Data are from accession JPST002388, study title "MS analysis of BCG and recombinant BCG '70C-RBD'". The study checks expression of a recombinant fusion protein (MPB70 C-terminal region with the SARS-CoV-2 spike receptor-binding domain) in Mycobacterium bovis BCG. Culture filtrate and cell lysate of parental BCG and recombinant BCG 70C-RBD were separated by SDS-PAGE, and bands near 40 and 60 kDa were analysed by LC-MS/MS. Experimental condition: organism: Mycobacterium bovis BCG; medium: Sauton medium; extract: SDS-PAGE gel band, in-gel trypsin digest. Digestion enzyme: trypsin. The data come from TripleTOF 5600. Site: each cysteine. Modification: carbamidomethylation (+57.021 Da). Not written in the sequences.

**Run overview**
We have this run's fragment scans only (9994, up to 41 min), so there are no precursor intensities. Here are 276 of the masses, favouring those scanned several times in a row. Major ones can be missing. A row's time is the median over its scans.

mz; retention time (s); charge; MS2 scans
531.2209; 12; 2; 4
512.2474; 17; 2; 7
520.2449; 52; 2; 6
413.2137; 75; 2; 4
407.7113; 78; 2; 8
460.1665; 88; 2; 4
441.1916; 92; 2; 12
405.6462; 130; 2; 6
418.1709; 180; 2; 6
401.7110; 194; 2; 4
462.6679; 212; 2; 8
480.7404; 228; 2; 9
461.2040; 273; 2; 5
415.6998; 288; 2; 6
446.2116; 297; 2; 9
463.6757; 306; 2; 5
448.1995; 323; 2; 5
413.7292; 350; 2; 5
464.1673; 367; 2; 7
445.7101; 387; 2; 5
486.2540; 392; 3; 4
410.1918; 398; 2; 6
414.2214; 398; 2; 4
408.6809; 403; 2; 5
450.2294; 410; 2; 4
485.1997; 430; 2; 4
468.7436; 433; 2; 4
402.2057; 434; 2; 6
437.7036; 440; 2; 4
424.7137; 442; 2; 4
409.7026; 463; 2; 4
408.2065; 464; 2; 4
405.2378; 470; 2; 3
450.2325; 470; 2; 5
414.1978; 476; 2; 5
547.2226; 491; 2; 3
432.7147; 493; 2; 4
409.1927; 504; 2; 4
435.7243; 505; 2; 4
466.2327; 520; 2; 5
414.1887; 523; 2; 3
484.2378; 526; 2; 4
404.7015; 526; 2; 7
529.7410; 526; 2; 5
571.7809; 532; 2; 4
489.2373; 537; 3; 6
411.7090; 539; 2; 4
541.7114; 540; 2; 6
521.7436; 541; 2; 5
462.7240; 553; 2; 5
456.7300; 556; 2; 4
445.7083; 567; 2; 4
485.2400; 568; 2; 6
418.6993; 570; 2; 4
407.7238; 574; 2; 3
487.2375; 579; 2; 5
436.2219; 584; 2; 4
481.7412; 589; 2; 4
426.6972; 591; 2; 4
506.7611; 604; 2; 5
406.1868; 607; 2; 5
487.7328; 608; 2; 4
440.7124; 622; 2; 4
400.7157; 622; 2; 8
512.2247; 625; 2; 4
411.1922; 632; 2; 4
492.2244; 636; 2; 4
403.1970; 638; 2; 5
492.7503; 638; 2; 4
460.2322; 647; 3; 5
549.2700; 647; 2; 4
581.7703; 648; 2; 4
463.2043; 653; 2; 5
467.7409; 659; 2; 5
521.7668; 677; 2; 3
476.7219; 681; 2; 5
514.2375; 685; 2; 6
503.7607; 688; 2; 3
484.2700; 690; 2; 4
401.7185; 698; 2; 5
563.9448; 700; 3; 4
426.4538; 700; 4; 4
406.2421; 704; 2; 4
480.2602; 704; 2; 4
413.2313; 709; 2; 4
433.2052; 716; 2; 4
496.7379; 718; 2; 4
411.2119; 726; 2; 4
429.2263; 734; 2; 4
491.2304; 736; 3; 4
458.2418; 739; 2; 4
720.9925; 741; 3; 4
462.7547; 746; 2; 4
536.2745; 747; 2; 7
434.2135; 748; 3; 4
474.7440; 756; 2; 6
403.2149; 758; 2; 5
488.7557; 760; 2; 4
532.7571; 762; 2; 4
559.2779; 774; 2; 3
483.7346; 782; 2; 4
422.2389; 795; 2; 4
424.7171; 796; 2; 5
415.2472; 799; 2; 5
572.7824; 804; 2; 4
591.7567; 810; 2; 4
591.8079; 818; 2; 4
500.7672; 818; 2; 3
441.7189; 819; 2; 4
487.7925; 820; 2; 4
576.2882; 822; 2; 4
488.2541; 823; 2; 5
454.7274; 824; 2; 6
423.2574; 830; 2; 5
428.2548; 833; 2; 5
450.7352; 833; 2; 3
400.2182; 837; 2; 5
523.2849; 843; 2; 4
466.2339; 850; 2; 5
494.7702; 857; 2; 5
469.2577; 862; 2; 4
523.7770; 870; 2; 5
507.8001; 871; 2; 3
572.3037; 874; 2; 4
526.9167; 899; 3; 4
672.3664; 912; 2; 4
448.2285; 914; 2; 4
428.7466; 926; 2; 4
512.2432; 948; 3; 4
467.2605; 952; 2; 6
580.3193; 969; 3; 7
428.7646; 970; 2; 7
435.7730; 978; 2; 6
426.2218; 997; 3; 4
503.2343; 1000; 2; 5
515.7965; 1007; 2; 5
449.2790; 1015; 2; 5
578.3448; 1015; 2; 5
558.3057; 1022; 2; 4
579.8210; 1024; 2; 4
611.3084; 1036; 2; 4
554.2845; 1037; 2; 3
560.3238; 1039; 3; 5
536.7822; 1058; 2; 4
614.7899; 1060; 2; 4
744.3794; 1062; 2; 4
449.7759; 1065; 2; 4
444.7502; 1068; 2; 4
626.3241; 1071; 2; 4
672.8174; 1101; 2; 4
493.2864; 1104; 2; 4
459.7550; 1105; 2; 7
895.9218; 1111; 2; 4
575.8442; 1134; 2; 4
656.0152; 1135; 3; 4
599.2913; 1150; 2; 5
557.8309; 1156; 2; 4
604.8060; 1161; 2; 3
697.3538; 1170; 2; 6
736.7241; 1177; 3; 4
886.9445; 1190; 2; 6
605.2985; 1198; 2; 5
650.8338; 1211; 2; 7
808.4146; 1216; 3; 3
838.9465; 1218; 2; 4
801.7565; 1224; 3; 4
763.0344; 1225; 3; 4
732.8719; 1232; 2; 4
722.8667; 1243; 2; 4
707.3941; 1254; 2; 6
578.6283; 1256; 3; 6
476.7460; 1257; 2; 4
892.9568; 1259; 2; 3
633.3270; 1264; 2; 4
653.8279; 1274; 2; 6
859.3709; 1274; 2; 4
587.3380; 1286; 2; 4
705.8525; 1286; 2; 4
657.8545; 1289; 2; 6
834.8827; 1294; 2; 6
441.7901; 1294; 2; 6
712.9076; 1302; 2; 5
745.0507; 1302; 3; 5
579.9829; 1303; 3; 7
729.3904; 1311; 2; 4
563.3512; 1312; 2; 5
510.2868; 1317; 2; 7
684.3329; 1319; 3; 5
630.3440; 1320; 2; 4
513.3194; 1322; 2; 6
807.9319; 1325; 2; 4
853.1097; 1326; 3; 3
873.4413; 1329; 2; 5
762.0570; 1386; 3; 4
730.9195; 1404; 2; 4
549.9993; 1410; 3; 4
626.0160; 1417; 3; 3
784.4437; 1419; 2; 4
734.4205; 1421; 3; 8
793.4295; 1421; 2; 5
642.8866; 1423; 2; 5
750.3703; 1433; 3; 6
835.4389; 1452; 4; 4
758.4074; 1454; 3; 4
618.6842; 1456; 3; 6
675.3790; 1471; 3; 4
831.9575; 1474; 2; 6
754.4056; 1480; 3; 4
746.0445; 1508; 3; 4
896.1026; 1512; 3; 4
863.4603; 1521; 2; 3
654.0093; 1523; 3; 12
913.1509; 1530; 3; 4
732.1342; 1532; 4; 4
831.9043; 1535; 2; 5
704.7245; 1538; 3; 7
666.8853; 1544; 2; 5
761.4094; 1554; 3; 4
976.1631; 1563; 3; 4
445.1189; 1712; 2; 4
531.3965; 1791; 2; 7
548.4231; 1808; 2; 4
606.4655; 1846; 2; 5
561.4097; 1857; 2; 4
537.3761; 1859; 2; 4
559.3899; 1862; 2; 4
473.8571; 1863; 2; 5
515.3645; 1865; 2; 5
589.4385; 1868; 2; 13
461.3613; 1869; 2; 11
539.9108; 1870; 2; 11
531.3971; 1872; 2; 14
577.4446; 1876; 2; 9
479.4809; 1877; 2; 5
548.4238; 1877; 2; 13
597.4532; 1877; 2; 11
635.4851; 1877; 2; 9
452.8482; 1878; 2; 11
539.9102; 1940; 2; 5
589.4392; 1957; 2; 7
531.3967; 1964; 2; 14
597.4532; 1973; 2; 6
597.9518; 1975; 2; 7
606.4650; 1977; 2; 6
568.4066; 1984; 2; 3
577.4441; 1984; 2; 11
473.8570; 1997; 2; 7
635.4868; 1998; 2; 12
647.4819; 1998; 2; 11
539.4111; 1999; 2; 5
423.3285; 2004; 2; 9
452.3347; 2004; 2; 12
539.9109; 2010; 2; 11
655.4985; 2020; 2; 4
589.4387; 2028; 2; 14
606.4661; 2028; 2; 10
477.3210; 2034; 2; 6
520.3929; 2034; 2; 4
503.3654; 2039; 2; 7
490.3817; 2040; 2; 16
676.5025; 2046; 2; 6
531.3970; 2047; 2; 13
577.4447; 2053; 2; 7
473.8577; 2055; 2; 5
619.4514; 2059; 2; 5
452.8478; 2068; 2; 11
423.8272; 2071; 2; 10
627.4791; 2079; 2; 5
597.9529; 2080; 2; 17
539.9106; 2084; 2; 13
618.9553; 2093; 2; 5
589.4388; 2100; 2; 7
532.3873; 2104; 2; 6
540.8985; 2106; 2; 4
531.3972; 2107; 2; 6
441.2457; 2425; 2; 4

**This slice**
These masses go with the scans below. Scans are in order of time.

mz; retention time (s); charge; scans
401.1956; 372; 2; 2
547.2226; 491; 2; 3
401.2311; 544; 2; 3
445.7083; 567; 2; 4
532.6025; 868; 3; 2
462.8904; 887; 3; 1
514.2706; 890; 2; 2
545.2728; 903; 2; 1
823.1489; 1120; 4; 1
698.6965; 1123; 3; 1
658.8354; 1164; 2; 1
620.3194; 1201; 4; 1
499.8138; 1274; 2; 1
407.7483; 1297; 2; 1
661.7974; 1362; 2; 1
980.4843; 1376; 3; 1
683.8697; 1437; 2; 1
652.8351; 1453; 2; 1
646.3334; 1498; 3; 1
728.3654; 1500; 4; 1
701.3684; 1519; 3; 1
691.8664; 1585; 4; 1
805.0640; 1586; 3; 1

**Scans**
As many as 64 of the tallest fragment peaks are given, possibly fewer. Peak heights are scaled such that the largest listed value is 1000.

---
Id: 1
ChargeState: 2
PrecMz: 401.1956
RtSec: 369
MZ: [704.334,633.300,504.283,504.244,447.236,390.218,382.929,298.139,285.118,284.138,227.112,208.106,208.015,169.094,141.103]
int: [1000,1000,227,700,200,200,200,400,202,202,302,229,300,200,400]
Explained peaks: y4 390.22, y5 447.24, y6 504.24, y7 633.30, y8 704.33, b2 169.09, b3 298.14, a2 141.10
Candidate sequences:
1. PAEGGAGSR (prob. 0.99)

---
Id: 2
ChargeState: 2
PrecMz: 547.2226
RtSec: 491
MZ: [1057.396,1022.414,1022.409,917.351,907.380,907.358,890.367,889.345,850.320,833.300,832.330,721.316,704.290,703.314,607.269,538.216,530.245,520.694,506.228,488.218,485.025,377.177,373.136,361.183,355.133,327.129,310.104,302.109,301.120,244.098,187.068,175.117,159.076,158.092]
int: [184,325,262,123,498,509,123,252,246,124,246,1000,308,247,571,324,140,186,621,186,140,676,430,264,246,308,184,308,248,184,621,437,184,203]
Explained peaks: y1 175.12, y3 377.18, y4 506.23, y5 607.27, y6 721.32, y8 907.38, y9 1022.41, b2 187.07, b3 244.10, b4 373.14, y1-NH3 158.09, y4-H2O 488.22, y6-H2O 703.31, y6-NH3 704.29, y7-H2O 832.33, y7-NH3 833.30, y8-H2O 889.35, y8-NH3 890.37, b4-H2O 355.13, a2 159.08, precursor-H2O++ 538.22, int. GEN 301.12
Candidate sequences:
1. ADGENTESDR (prob. 0.99)

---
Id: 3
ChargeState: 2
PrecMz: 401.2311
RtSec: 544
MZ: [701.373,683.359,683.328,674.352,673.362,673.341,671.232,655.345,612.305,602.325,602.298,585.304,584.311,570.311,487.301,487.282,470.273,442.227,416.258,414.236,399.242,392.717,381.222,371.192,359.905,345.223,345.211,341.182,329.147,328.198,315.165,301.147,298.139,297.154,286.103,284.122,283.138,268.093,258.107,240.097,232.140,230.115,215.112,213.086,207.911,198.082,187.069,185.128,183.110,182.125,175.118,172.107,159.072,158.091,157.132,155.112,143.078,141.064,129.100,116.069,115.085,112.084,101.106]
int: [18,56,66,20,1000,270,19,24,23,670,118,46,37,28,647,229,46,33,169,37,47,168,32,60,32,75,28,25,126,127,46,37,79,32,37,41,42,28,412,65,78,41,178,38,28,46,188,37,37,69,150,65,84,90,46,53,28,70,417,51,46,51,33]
Explained peaks: y1 175.12, y2 232.14, y3 345.22, y4 416.26, y5 487.30, y6 602.33, y7 673.36, b3 315.17, b6 570.31, y1-NH3 158.09, y2-NH3 215.11, y3-NH3 328.20, y4-NH3 399.24, y5-NH3 470.27, y6-H2O 584.31, y6-NH3 585.30, y7-H2O 655.35, b2-H2O 182.13, b2-NH3 183.11, b3-H2O 297.15, b3-NH3 298.14, a1 101.11, precursor-NH3++ 392.72, int. AA-CO 115.09, int. AA 143.08, int. AL-CO 157.13, int. AD-CO 159.07, int. AL 185.13, int. AD 187.07, int. ADA 258.11, int. ADAA 329.15, int. DAAL 371.19, imm(R-NH3) 112.08
Candidate sequences:
1. KADAALGR (prob. 0.99)

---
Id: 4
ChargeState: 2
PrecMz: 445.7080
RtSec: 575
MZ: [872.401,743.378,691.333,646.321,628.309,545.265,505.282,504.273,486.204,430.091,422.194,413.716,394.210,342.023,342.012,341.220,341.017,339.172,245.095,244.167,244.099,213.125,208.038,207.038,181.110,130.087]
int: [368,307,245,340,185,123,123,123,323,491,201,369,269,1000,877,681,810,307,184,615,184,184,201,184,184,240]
Explained peaks: y2 244.17, y3 341.22, y5 545.27, y6 646.32, y7 743.38, b2 245.10, y1-NH3 130.09, y6-H2O 628.31, b4-CH4SO 339.17, b5-CH4SO 486.20, precursor-CH4SO++ 413.72
Candidate sequences:
1. M[Oxidation]PTGM[Oxidation]PPK (prob. 0.99)

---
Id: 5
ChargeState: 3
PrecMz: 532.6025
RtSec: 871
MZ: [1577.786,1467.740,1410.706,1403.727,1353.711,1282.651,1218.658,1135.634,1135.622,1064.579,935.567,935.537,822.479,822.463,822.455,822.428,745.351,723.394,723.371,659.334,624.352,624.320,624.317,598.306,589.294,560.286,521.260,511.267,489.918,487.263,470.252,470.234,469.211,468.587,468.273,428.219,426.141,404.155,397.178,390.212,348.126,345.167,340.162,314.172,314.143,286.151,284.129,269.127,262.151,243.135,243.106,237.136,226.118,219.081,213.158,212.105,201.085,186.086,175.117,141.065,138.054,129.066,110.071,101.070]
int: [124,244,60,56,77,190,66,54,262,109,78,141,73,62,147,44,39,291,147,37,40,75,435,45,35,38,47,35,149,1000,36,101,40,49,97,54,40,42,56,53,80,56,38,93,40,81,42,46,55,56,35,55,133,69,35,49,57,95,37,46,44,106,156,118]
Explained peaks: y1 175.12, y2 262.15, y3 390.21, y4 487.26, y5 624.32, y6 723.39, y7 822.46, y8 935.54, y8++ 468.27, y9 1064.58, y10 1135.62, y11 1282.65, y12 1353.71, y13 1410.71, y14 1467.74, y14+++ 489.92, b2 129.07, b3 186.09, b4 243.11, b5 314.14, y4-NH3 470.23, y11-CH4SO 1218.66, y14-CH4SO 1403.73, b6-CH4SO 397.18, a2 101.07, a5 286.15, precursor-CH4SO+++ 511.27, int. AE 201.09, int. LV 213.16, int. AM[Oxidation] 219.08, int. PQ 226.12, int. VH 237.14, int. EL 243.14, int. AEL 314.17, int. M[Oxidation]AE 348.13, imm(H) 110.07
Candidate sequences:
1. GAGGAM[Oxidation]AELVVHPQSR (prob. 0.99)

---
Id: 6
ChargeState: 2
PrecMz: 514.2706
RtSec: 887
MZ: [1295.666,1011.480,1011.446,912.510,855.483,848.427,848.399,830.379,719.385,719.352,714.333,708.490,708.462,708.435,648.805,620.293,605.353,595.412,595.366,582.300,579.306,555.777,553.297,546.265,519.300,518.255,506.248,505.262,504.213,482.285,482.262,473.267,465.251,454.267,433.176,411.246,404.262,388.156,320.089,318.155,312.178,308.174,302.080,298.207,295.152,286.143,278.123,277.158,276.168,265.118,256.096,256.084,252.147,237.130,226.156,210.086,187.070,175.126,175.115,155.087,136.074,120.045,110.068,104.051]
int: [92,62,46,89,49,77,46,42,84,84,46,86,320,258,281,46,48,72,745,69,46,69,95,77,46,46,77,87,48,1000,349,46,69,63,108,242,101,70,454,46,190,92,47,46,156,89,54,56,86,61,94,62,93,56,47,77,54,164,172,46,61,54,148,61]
Explained peaks: y1 175.12, y2 312.18, y3 411.25, y4 482.29, y5 595.37, y6 708.46, y7 855.48, y8 912.51, b3 320.09, b4 433.18, b5 546.27, y2-NH3 295.15, y4-NH3 465.25, b3-CH4SO 256.10, b3-H2O 302.08, b5-CH4SO 482.26, b6-CH4SO 553.30, precursor-H2O++ 505.26, int. VH 237.13, int. AVH 308.17, imm(M) 104.05, imm(H) 110.07
Candidate sequences:
1. DGM[Oxidation]LLAVHR (prob. 0.99)

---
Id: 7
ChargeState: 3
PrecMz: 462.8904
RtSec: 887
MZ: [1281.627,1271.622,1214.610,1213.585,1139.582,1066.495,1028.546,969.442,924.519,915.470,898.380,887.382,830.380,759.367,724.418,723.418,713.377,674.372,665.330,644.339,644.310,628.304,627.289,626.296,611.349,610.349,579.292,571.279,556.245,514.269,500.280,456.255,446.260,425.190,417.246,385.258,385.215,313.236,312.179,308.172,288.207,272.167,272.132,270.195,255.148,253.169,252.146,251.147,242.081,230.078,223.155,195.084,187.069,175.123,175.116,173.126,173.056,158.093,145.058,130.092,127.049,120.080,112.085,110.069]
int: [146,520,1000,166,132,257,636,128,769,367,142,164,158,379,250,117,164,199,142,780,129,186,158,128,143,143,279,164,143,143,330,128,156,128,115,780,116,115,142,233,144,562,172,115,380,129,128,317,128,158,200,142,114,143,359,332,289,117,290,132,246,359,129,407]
Explained peaks: y1 175.12, y2 272.17, y3 385.26, y4 500.28, y6 644.34, y7 759.37, y8 915.47, y9 1028.55, y10++ 579.29, y11 1214.61, y12 1271.62, b2 173.06, b3 230.08, b6 628.30, b9 887.38, y1-NH3 158.09, y2-NH3 255.15, y6-NH3 627.29, y10-H2O 1139.58, a2 145.06, int. GE 187.07, int. IR 270.20, int. RN[Deamidated] 272.13, int. IRN[Deamidated] 385.22, int. GEIR 456.26, int. EIRN[Deamidated] 514.27, imm(R-NH3) 112.09
Candidate sequences:
1. DGGEIRN[Deamidated]GSDLPR (prob. 0.98)

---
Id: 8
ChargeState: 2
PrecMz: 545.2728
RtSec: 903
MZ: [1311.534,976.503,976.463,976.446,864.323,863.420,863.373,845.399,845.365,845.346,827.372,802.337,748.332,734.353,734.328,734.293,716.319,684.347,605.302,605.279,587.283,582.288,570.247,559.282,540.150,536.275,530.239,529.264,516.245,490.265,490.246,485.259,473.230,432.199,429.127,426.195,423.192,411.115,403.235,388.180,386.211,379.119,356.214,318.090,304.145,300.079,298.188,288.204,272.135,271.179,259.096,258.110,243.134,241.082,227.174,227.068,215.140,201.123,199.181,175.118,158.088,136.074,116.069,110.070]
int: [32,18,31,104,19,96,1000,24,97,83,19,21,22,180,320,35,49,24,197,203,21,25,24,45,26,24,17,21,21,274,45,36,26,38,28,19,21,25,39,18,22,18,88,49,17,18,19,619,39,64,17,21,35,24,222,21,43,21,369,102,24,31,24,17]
Explained peaks: y1 175.12, y2 288.20, y3 403.24, y4 490.27, y5 605.28, y6 734.33, y7 863.37, y7++ 432.20, y8 976.46, b2 227.17, b3 356.21, b4 485.26, b7 802.34, y1-NH3 158.09, y2-NH3 271.18, y3-NH3 386.21, y4-NH3 473.23, y5-H2O 587.28, y6-H2O 716.32, y7-H2O 845.37, y7-H2O++ 423.19, b5-H2O 582.29, a2 199.18, precursor-H2O++ 536.28, int. IE-CO 215.14, int. EE-H2O 241.08, int. IE 243.13, int. EE 259.10, int. N[Deamidated]SD-H2O 300.08, int. N[Deamidated]SD 318.09
Candidate sequences:
1. LIEEN[Deamidated]SDLR (prob. 0.99)

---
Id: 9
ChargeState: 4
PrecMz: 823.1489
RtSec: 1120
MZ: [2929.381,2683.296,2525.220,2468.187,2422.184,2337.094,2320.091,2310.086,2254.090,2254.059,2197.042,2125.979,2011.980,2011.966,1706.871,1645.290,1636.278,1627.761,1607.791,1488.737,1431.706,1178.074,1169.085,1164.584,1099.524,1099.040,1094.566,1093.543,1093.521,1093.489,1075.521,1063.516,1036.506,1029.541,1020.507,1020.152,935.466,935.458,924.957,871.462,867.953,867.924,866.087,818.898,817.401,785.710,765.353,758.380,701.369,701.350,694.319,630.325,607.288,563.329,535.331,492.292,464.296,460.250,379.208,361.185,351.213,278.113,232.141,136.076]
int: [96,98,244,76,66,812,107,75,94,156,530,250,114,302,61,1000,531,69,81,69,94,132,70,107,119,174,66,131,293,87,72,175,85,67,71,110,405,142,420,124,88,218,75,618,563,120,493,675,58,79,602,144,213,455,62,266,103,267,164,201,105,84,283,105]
Explained peaks: y2 232.14, y3 361.19, y4 460.25, y5 607.29, y6 694.32, y7 765.35, y9 935.46, y10 1036.51, y11 1093.52, y12 1164.58, b4 379.21, b5 492.29, b6 563.33, b14 1431.71, b15 1488.74, b17++ 867.92, b18++ 924.96, b19 2011.97, b20 2125.98, b20++ 1063.52, b21 2197.04, b21++ 1099.04, b22 2254.06, b23++ 1178.07, b23+++ 785.71, b24 2468.19, b25 2525.22, b26+++ 866.09, b27 2683.30, b29 2929.38, b30+++ 1020.15, y6-CH4SO 630.33, y7-CH4SO 701.35, y8-CH4SO 758.38, y9-CH4SO 871.46, y11-CH4SO 1029.54, y11-H2O 1075.52, b23-H2O 2337.09, a4 351.21, a5 464.30, a6 535.33, precursor-NH3++++ 818.90, precursor++ 1645.29, int. NY 278.11, imm(Y) 136.08, b21++ M+1 1099.52
Candidate sequences:
1. LGAHLAPGTTVM[Oxidation]HEGFVNYNAGTLGASM[Oxidation]VEGR (prob. 0.98)

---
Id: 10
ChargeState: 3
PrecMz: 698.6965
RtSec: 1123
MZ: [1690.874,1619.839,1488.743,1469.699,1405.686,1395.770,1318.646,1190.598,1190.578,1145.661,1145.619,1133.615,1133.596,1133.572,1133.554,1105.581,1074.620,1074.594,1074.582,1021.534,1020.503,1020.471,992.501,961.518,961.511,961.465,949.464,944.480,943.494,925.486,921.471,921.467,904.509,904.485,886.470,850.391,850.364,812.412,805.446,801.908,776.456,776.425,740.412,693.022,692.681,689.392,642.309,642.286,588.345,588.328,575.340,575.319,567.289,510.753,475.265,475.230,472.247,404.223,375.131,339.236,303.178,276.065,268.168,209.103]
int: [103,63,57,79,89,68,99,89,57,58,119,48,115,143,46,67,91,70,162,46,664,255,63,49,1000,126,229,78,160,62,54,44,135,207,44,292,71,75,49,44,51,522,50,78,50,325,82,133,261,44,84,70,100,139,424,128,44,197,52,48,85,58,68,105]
Explained peaks: y2 303.18, y3 404.22, y4 475.27, y5 588.35, y6 689.39, y7 776.43, y8 904.49, y9 961.51, y10 1074.59, y11 1145.62, y18++ 943.49, b2 209.10, b6 575.34, b8 850.39, b9 949.46, b9++ 475.23, b10 1020.50, b10++ 510.75, b11 1133.57, b11++ 567.29, b12 1190.60, b13 1318.65, b14 1405.69, b16 1619.84, b17 1690.87, y8-H2O 886.47, y9-NH3 944.48, y9-H2O++ 472.25, b15-H2O 1488.74, b16-NH3++ 801.91, a9 921.47, a10 992.50, a11 1105.58, precursor-H2O+++ 692.68, precursor-NH3+++ 693.02, int. PGL 268.17, int. CD 276.07, int. VCD 375.13, int. PGLVCD 642.29
Candidate sequences:
1. AHPGLVCDVAIGQSTLATQR (prob. 0.99)

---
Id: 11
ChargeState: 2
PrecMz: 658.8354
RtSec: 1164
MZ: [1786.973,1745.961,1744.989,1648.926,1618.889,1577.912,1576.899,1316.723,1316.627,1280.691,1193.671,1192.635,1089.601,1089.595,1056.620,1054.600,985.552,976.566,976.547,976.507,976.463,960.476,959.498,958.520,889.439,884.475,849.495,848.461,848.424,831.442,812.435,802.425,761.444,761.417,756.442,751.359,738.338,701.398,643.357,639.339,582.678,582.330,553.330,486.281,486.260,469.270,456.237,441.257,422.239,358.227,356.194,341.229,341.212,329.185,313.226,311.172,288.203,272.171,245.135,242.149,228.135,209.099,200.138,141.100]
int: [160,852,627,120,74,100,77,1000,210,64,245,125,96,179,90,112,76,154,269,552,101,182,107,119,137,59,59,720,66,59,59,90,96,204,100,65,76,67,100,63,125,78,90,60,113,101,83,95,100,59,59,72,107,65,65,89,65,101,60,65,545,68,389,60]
Explained peaks: -
Candidate sequences: unassigned

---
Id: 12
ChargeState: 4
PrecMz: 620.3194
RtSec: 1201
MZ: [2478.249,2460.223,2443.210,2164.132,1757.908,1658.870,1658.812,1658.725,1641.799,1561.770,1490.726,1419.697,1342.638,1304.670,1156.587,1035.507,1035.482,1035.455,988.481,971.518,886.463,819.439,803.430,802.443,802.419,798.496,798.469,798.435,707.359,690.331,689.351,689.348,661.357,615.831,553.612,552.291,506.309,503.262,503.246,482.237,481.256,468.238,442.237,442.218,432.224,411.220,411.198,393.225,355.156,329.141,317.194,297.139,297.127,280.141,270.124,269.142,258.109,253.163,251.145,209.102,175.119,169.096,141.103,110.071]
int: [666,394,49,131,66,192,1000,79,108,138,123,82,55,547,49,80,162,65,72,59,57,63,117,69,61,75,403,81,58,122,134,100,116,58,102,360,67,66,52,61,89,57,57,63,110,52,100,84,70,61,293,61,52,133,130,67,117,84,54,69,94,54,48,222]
Explained peaks: y1 175.12, y3 317.19, y4 432.22, y5 503.26, y10 1035.48, y12 1304.67, y13 1419.70, y14 1490.73, y15 1561.77, y16 1658.81, y16+++ 553.61, y17++ 886.46, y21 2164.13, b6 707.36, y16-NH3 1641.80, b2-H2O 297.14, b3-NH3 411.20, b4-H2O 481.26, b4-NH3 482.24, b5-H2O 552.29, b6-H2O 689.35, b6-NH3 690.33, b7-H2O 802.44, b7-NH3 803.43, b9-NH3 971.52, b11-H2O 1156.59, b16-NH3 1757.91, precursor-H2O++++ 615.83, precursor 2478.25, int. PA-CO 141.10, int. PA 169.10, int. AH 209.10, int. AAH 280.14, int. PAAD 355.16, int. LAAH 393.23, int. PAADL 468.24, imm(H) 110.07
Candidate sequences:
1. QWLAAHLPAADLRPAYSNADAAR (prob. 0.99)
Probably mixed in: AADALPIEQIAK, charge 2, m/z 620.35; its peaks: b3 258.11, b4 329.14, b5 442.24, y7 798.47

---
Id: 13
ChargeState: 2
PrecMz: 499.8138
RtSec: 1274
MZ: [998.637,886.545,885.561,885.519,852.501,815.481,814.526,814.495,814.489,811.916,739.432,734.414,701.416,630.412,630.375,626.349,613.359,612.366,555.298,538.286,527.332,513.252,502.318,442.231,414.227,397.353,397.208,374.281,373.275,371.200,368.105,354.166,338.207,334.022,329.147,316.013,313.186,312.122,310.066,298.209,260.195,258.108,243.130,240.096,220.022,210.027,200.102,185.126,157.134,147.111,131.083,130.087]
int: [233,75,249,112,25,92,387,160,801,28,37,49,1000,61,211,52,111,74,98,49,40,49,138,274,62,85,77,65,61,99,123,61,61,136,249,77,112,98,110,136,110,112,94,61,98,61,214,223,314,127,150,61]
Explained peaks: y1 147.11, y2 260.20, y3 373.28, y4 502.32, y5 630.38, y6 701.42, y7 814.50, y8 885.52, b2 185.13, b3 298.21, b6 626.35, b7 739.43, b8 852.50, y1-NH3 130.09, y5-H2O 612.37, y5-NH3 613.36, a2 157.13, int. AQ 200.10, int. QE-H2O 240.10, int. EL 243.13, int. QE 258.11, int. IAQ 313.19, int. AQE 329.15, int. IAQE 442.23
Candidate sequences:
1. LAIAQELLK (prob. 0.99)

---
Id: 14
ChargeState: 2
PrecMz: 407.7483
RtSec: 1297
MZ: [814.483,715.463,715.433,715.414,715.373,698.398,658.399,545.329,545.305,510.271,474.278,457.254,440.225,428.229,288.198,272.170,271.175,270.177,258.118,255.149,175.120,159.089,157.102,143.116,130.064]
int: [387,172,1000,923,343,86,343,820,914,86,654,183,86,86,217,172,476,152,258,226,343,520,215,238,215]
Explained peaks: y1 175.12, y2 288.20, y3 474.28, y4 545.33, y5 658.40, y6 715.43, b2 157.10, b3 270.18, y2-NH3 271.18, y3-NH3 457.25, y6-NH3 698.40, precursor 814.48, int. GIAW 428.23, imm(W) 159.09
Candidate sequences:
1. VGIAWLR (prob. 0.99)

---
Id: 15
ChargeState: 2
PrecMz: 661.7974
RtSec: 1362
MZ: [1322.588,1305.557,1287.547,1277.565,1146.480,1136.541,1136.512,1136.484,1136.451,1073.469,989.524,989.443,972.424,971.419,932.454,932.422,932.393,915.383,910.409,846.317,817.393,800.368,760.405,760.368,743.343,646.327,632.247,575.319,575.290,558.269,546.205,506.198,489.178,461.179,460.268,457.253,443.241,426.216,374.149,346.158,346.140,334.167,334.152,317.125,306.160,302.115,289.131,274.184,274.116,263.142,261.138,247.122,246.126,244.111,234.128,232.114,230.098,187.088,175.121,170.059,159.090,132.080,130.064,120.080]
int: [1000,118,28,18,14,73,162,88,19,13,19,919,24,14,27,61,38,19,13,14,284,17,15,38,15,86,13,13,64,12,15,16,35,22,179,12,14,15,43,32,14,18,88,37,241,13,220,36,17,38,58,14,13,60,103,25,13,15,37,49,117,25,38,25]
Explained peaks: y1 175.12, y2 274.18, y3 460.27, y4 575.29, y5 646.33, y6 760.37, y7 817.39, y8 932.42, y9 989.44, y10 1136.51, b2 334.15, b4 506.20, y3-NH3 443.24, y4-NH3 558.27, y6-NH3 743.34, y7-NH3 800.37, y8-NH3 915.38, y9-H2O 971.42, y9-NH3 972.42, b8-NH3 846.32, a2 306.16, precursor 1322.59, int. DW-CO 274.12, int. DW 302.12, imm(F) 120.08, imm(W) 159.09
Candidate sequences:
1. WFGDGNADWVR (prob. 0.99)

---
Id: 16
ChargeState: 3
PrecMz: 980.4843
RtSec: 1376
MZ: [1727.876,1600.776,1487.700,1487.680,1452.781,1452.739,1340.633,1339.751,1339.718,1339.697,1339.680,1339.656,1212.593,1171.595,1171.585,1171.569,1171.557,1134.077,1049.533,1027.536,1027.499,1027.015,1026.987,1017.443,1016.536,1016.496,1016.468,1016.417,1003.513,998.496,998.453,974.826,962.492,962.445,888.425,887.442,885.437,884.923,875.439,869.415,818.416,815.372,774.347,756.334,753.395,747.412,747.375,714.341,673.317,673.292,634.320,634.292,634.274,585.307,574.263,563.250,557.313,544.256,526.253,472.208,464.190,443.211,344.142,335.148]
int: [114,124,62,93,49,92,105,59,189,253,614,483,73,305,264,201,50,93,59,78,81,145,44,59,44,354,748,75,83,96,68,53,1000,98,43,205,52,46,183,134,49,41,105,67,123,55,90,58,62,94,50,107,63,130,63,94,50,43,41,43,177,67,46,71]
Explained peaks: y2 335.15, y3 464.19, y4 563.25, y5 634.29, y6 747.38, y7 818.42, y8 875.44, y9 1003.51, y11 1171.59, y13 1339.68, y14 1452.78, y16 1727.88, y18++ 962.49, y19++ 1027.02, y21++ 1134.08, b3 344.14, b4 443.21, b5 544.26, b6 673.29, b7 774.35, b8 887.44, b9 1016.47, b11 1212.59, b12 1340.63, b13 1487.70, b14 1600.78, b5-H2O 526.25, b7-H2O 756.33, b8-H2O 869.42, b9-H2O 998.45, precursor-NH3+++ 974.83, int. PVQM[Oxidation]L 585.31, y19++ M+1 1027.50
Candidate sequences:
1. LDDVTETLEPVQM[Oxidation]LPAPAQGALAVECR (prob. 0.99)

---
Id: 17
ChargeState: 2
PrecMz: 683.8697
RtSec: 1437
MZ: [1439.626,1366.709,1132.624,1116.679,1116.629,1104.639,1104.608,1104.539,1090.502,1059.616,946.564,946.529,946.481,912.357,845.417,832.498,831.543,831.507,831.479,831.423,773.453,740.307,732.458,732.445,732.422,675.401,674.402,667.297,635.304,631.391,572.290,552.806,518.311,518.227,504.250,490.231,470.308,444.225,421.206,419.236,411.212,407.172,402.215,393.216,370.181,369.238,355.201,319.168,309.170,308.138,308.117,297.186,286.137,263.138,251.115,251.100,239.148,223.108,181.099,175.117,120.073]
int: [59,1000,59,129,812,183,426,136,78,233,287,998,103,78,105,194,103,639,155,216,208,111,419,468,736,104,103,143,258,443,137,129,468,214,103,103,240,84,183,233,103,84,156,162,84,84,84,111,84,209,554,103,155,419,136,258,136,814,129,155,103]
Explained peaks: y2 263.14, y3 419.24, y4 518.31, y5 631.39, y6 732.45, y7 831.51, y8 946.53, y9 1059.62, y10 1116.63, b2 251.10, b3 308.12, b4 421.21, b6 635.30, b10 1104.61, b10++ 552.81, y3-NH3 402.22, b5-H2O 518.23, b8-H2O 831.42, a2 223.11, a4 393.22, int. GLD 286.14, int. TIVR 470.31, y7 M+1 832.50
Candidate sequences:
1. SYGLDVTIVRPF (prob. 0.99)

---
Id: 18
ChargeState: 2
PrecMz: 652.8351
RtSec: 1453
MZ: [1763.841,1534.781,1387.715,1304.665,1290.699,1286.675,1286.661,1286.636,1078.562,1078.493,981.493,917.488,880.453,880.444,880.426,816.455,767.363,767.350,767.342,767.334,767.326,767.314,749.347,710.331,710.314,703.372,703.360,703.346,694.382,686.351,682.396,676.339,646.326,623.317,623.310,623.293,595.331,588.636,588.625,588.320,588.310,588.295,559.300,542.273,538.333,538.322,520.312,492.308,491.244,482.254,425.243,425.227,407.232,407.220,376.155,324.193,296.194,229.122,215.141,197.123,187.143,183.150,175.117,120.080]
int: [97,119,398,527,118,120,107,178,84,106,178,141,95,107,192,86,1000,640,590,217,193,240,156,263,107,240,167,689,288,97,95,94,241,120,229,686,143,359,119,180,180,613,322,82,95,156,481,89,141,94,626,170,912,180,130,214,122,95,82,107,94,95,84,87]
Explained peaks: y1 175.12, y5 623.29, y6 710.33, y7 767.35, y8 880.43, y9 981.49, y9++ 491.24, b3 324.19, b4 425.24, b5 538.32, b6 595.33, b7 682.40, y5-CH4SO 559.30, y6-CH4SO 646.33, y7-CH4SO 703.35, y7-H2O 749.35, y9-CH4SO 917.49, y9-H2O++ 482.25, y11-H2O++ 588.32, b4-H2O 407.23, b5-H2O 520.31, a3 296.19, precursor 1304.67, imm(F) 120.08
Candidate sequences:
1. [Gln->pyro-Glu]-QVITLGSPFGM[Oxidation]R (prob. 0.99)

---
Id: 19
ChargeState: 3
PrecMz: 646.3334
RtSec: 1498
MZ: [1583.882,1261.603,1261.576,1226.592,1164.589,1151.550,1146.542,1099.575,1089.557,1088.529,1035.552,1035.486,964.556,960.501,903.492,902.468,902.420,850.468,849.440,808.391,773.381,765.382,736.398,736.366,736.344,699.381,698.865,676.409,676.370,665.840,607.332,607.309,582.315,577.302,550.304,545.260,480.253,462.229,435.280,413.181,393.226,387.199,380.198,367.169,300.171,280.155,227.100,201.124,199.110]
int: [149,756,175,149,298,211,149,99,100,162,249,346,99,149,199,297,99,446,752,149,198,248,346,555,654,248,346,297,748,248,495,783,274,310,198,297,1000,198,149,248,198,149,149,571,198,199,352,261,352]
Explained peaks: y3 435.28, y4 550.30, y5 607.31, y6 736.37, y7 849.44, y8 1035.55, y9 1164.59, y10 1261.60, b4 367.17, b5 480.25, b6 577.30, b7 676.37, b9 902.47, b10 1088.53, b12++ 665.84, b15++ 808.39, y9-H2O 1146.54, b5-H2O 462.23, b6-H2O++ 280.16, int. PE-CO 199.11, int. PE 227.10, int. WI 300.17, int. HAAL 393.23, int. PEW 413.18
Candidate sequences:
1. SHAALPVPEWIEGDIFR (prob. 0.99)

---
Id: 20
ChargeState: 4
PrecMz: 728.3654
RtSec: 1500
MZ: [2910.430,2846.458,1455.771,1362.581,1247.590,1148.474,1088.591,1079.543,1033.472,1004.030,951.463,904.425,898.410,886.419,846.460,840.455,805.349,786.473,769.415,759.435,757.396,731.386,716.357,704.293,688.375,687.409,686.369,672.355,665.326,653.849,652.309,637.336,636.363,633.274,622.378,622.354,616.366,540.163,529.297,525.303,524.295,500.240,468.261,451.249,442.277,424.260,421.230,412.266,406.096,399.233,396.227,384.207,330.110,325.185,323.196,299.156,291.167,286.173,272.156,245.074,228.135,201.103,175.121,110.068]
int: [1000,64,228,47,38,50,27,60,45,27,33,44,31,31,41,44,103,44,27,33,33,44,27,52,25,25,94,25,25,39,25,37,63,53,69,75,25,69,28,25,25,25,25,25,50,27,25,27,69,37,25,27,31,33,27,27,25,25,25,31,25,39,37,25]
Explained peaks: -
Candidate sequences: none found

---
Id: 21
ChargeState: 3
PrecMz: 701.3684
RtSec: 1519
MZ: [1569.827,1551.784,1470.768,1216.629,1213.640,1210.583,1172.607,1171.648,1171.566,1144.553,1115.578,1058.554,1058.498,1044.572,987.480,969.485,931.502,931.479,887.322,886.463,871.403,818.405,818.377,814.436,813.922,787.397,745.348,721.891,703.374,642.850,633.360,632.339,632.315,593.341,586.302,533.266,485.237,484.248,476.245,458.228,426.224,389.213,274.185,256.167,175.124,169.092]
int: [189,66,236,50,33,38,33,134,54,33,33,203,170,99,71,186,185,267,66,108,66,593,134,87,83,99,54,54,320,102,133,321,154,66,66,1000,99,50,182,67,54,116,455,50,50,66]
Explained peaks: y1 175.12, y2 274.19, y3 389.21, y4 476.25, y5 533.27, y6 632.34, y7 703.37, y8 818.41, y9 931.48, y10 1044.57, y11 1115.58, y12 1216.63, b7 787.40, b8 886.46, b9 987.48, b10 1058.55, b11 1171.65, b11++ 586.30, b12++ 642.85, b14 1470.77, b15 1569.83, b16++ 813.92, y4-H2O 458.23, b9-H2O 969.49, b9-H2O++ 485.24, b15-H2O 1551.78, b16++ M+1 814.44
Candidate sequences:
1. VKVDDETVTALLDAVGSDVR (prob. 0.99)

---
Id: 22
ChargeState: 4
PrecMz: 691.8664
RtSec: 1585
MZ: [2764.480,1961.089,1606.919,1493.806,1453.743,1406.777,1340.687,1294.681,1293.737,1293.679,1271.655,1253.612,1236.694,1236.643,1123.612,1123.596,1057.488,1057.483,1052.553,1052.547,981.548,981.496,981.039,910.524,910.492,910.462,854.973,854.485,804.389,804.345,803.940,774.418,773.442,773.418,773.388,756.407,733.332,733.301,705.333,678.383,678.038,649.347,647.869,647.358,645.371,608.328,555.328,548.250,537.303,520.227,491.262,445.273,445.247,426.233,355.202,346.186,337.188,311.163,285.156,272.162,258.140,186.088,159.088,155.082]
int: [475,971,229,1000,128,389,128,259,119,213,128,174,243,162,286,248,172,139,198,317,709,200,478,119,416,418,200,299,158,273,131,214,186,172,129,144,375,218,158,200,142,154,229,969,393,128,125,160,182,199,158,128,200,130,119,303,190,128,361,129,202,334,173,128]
Explained peaks: y3 346.19, y4 445.25, y6 645.37, y7 773.42, y8 910.49, y9 981.55, y9++ 491.26, y10 1052.55, y11 1123.60, y12 1236.69, y13 1293.68, y13++ 647.36, y14 1406.78, y15 1493.81, y16 1606.92, y16++ 803.94, y17++ 854.49, y20 1961.09, y20++ 981.04, y21+++ 678.04, b2 186.09, b3 285.16, b6 733.33, b7 804.39, b10 1057.49, b12 1271.66, y7-NH3 756.41, b12-H2O 1253.61, b13-H2O 1340.69, b14-H2O 1453.74, a6 705.33, precursor 2764.48, int. PG 155.08, int. PGVT 355.20, int. FDWA 520.23, int. VFDW 548.25, y13++ M+1 647.87, y21+++ M+1 678.38, y17++ M+1 854.97, y13 M+1 1294.68
Candidate sequences:
1. GQVFDWAPGVTLSLGLAAAHQSIVGNR (prob. 0.99)

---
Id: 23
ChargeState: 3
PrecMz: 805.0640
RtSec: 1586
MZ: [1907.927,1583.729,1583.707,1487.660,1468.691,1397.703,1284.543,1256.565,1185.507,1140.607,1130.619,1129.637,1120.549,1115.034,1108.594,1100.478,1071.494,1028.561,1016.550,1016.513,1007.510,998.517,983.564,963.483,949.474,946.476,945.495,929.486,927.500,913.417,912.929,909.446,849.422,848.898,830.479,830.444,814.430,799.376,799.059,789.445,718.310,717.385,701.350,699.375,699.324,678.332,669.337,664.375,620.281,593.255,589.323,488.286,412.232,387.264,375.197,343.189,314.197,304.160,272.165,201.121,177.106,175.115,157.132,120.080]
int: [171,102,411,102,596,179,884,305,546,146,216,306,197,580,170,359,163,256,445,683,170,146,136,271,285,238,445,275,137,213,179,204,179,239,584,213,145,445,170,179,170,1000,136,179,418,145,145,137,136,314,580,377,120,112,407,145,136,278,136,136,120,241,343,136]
Explained peaks: y1 175.12, y2 304.16, y3 375.20, y4 488.29, y5 589.32, y6 717.39, y7 830.48, y8 945.50, y9 1016.55, y10 1129.64, y16++ 949.47, y18++ 1071.49, y19++ 1115.03, b3 272.17, b10 1185.51, b10++ 593.26, b11 1284.54, b12 1397.70, b12++ 699.32, b13 1468.69, b14 1583.71, b15++ 848.90, b16++ 912.93, b17++ 963.48, y6-H2O 699.38, y8-H2O 927.50, y9-H2O 998.52, b17-H2O 1907.93, a2 157.13, a11 1256.57, precursor-H2O+++ 799.06, precursor-NH3+++ 799.38, int. LS 201.12, int. PCQVLA 669.34, imm(F) 120.08, b16++ M+1 913.42
Candidate sequences:
1. ALSDEFHPCQVLADLQTIAER (prob. 0.99)

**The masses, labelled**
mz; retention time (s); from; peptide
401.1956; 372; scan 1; PAEGGAGSR
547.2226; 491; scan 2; ADGENTESDR
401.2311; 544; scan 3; KADAALGR
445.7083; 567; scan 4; M[Oxidation]PTGM[Oxidation]PPK
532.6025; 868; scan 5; GAGGAM[Oxidation]AELVVHPQSR
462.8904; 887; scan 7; DGGEIRN[Deamidated]GSDLPR
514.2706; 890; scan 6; DGM[Oxidation]LLAVHR
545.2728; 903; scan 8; LIEEN[Deamidated]SDLR
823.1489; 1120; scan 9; LGAHLAPGTTVM[Oxidation]HEGFVNYNAGTLGASM[Oxidation]VEGR
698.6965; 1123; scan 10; AHPGLVCDVAIGQSTLATQR
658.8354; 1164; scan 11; unlabelled
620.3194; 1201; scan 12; QWLAAHLPAADLRPAYSNADAAR
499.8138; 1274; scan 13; LAIAQELLK
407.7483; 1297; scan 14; VGIAWLR
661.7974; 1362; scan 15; WFGDGNADWVR
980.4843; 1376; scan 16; LDDVTETLEPVQM[Oxidation]LPAPAQGALAVECR
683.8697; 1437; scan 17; SYGLDVTIVRPF
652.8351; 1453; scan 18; [Gln->pyro-Glu]-QVITLGSPFGM[Oxidation]R
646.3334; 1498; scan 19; SHAALPVPEWIEGDIFR
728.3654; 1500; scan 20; unlabelled
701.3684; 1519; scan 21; VKVDDETVTALLDAVGSDVR
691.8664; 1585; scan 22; GQVFDWAPGVTLSLGLAAAHQSIVGNR
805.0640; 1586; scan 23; ALSDEFHPCQVLADLQTIAER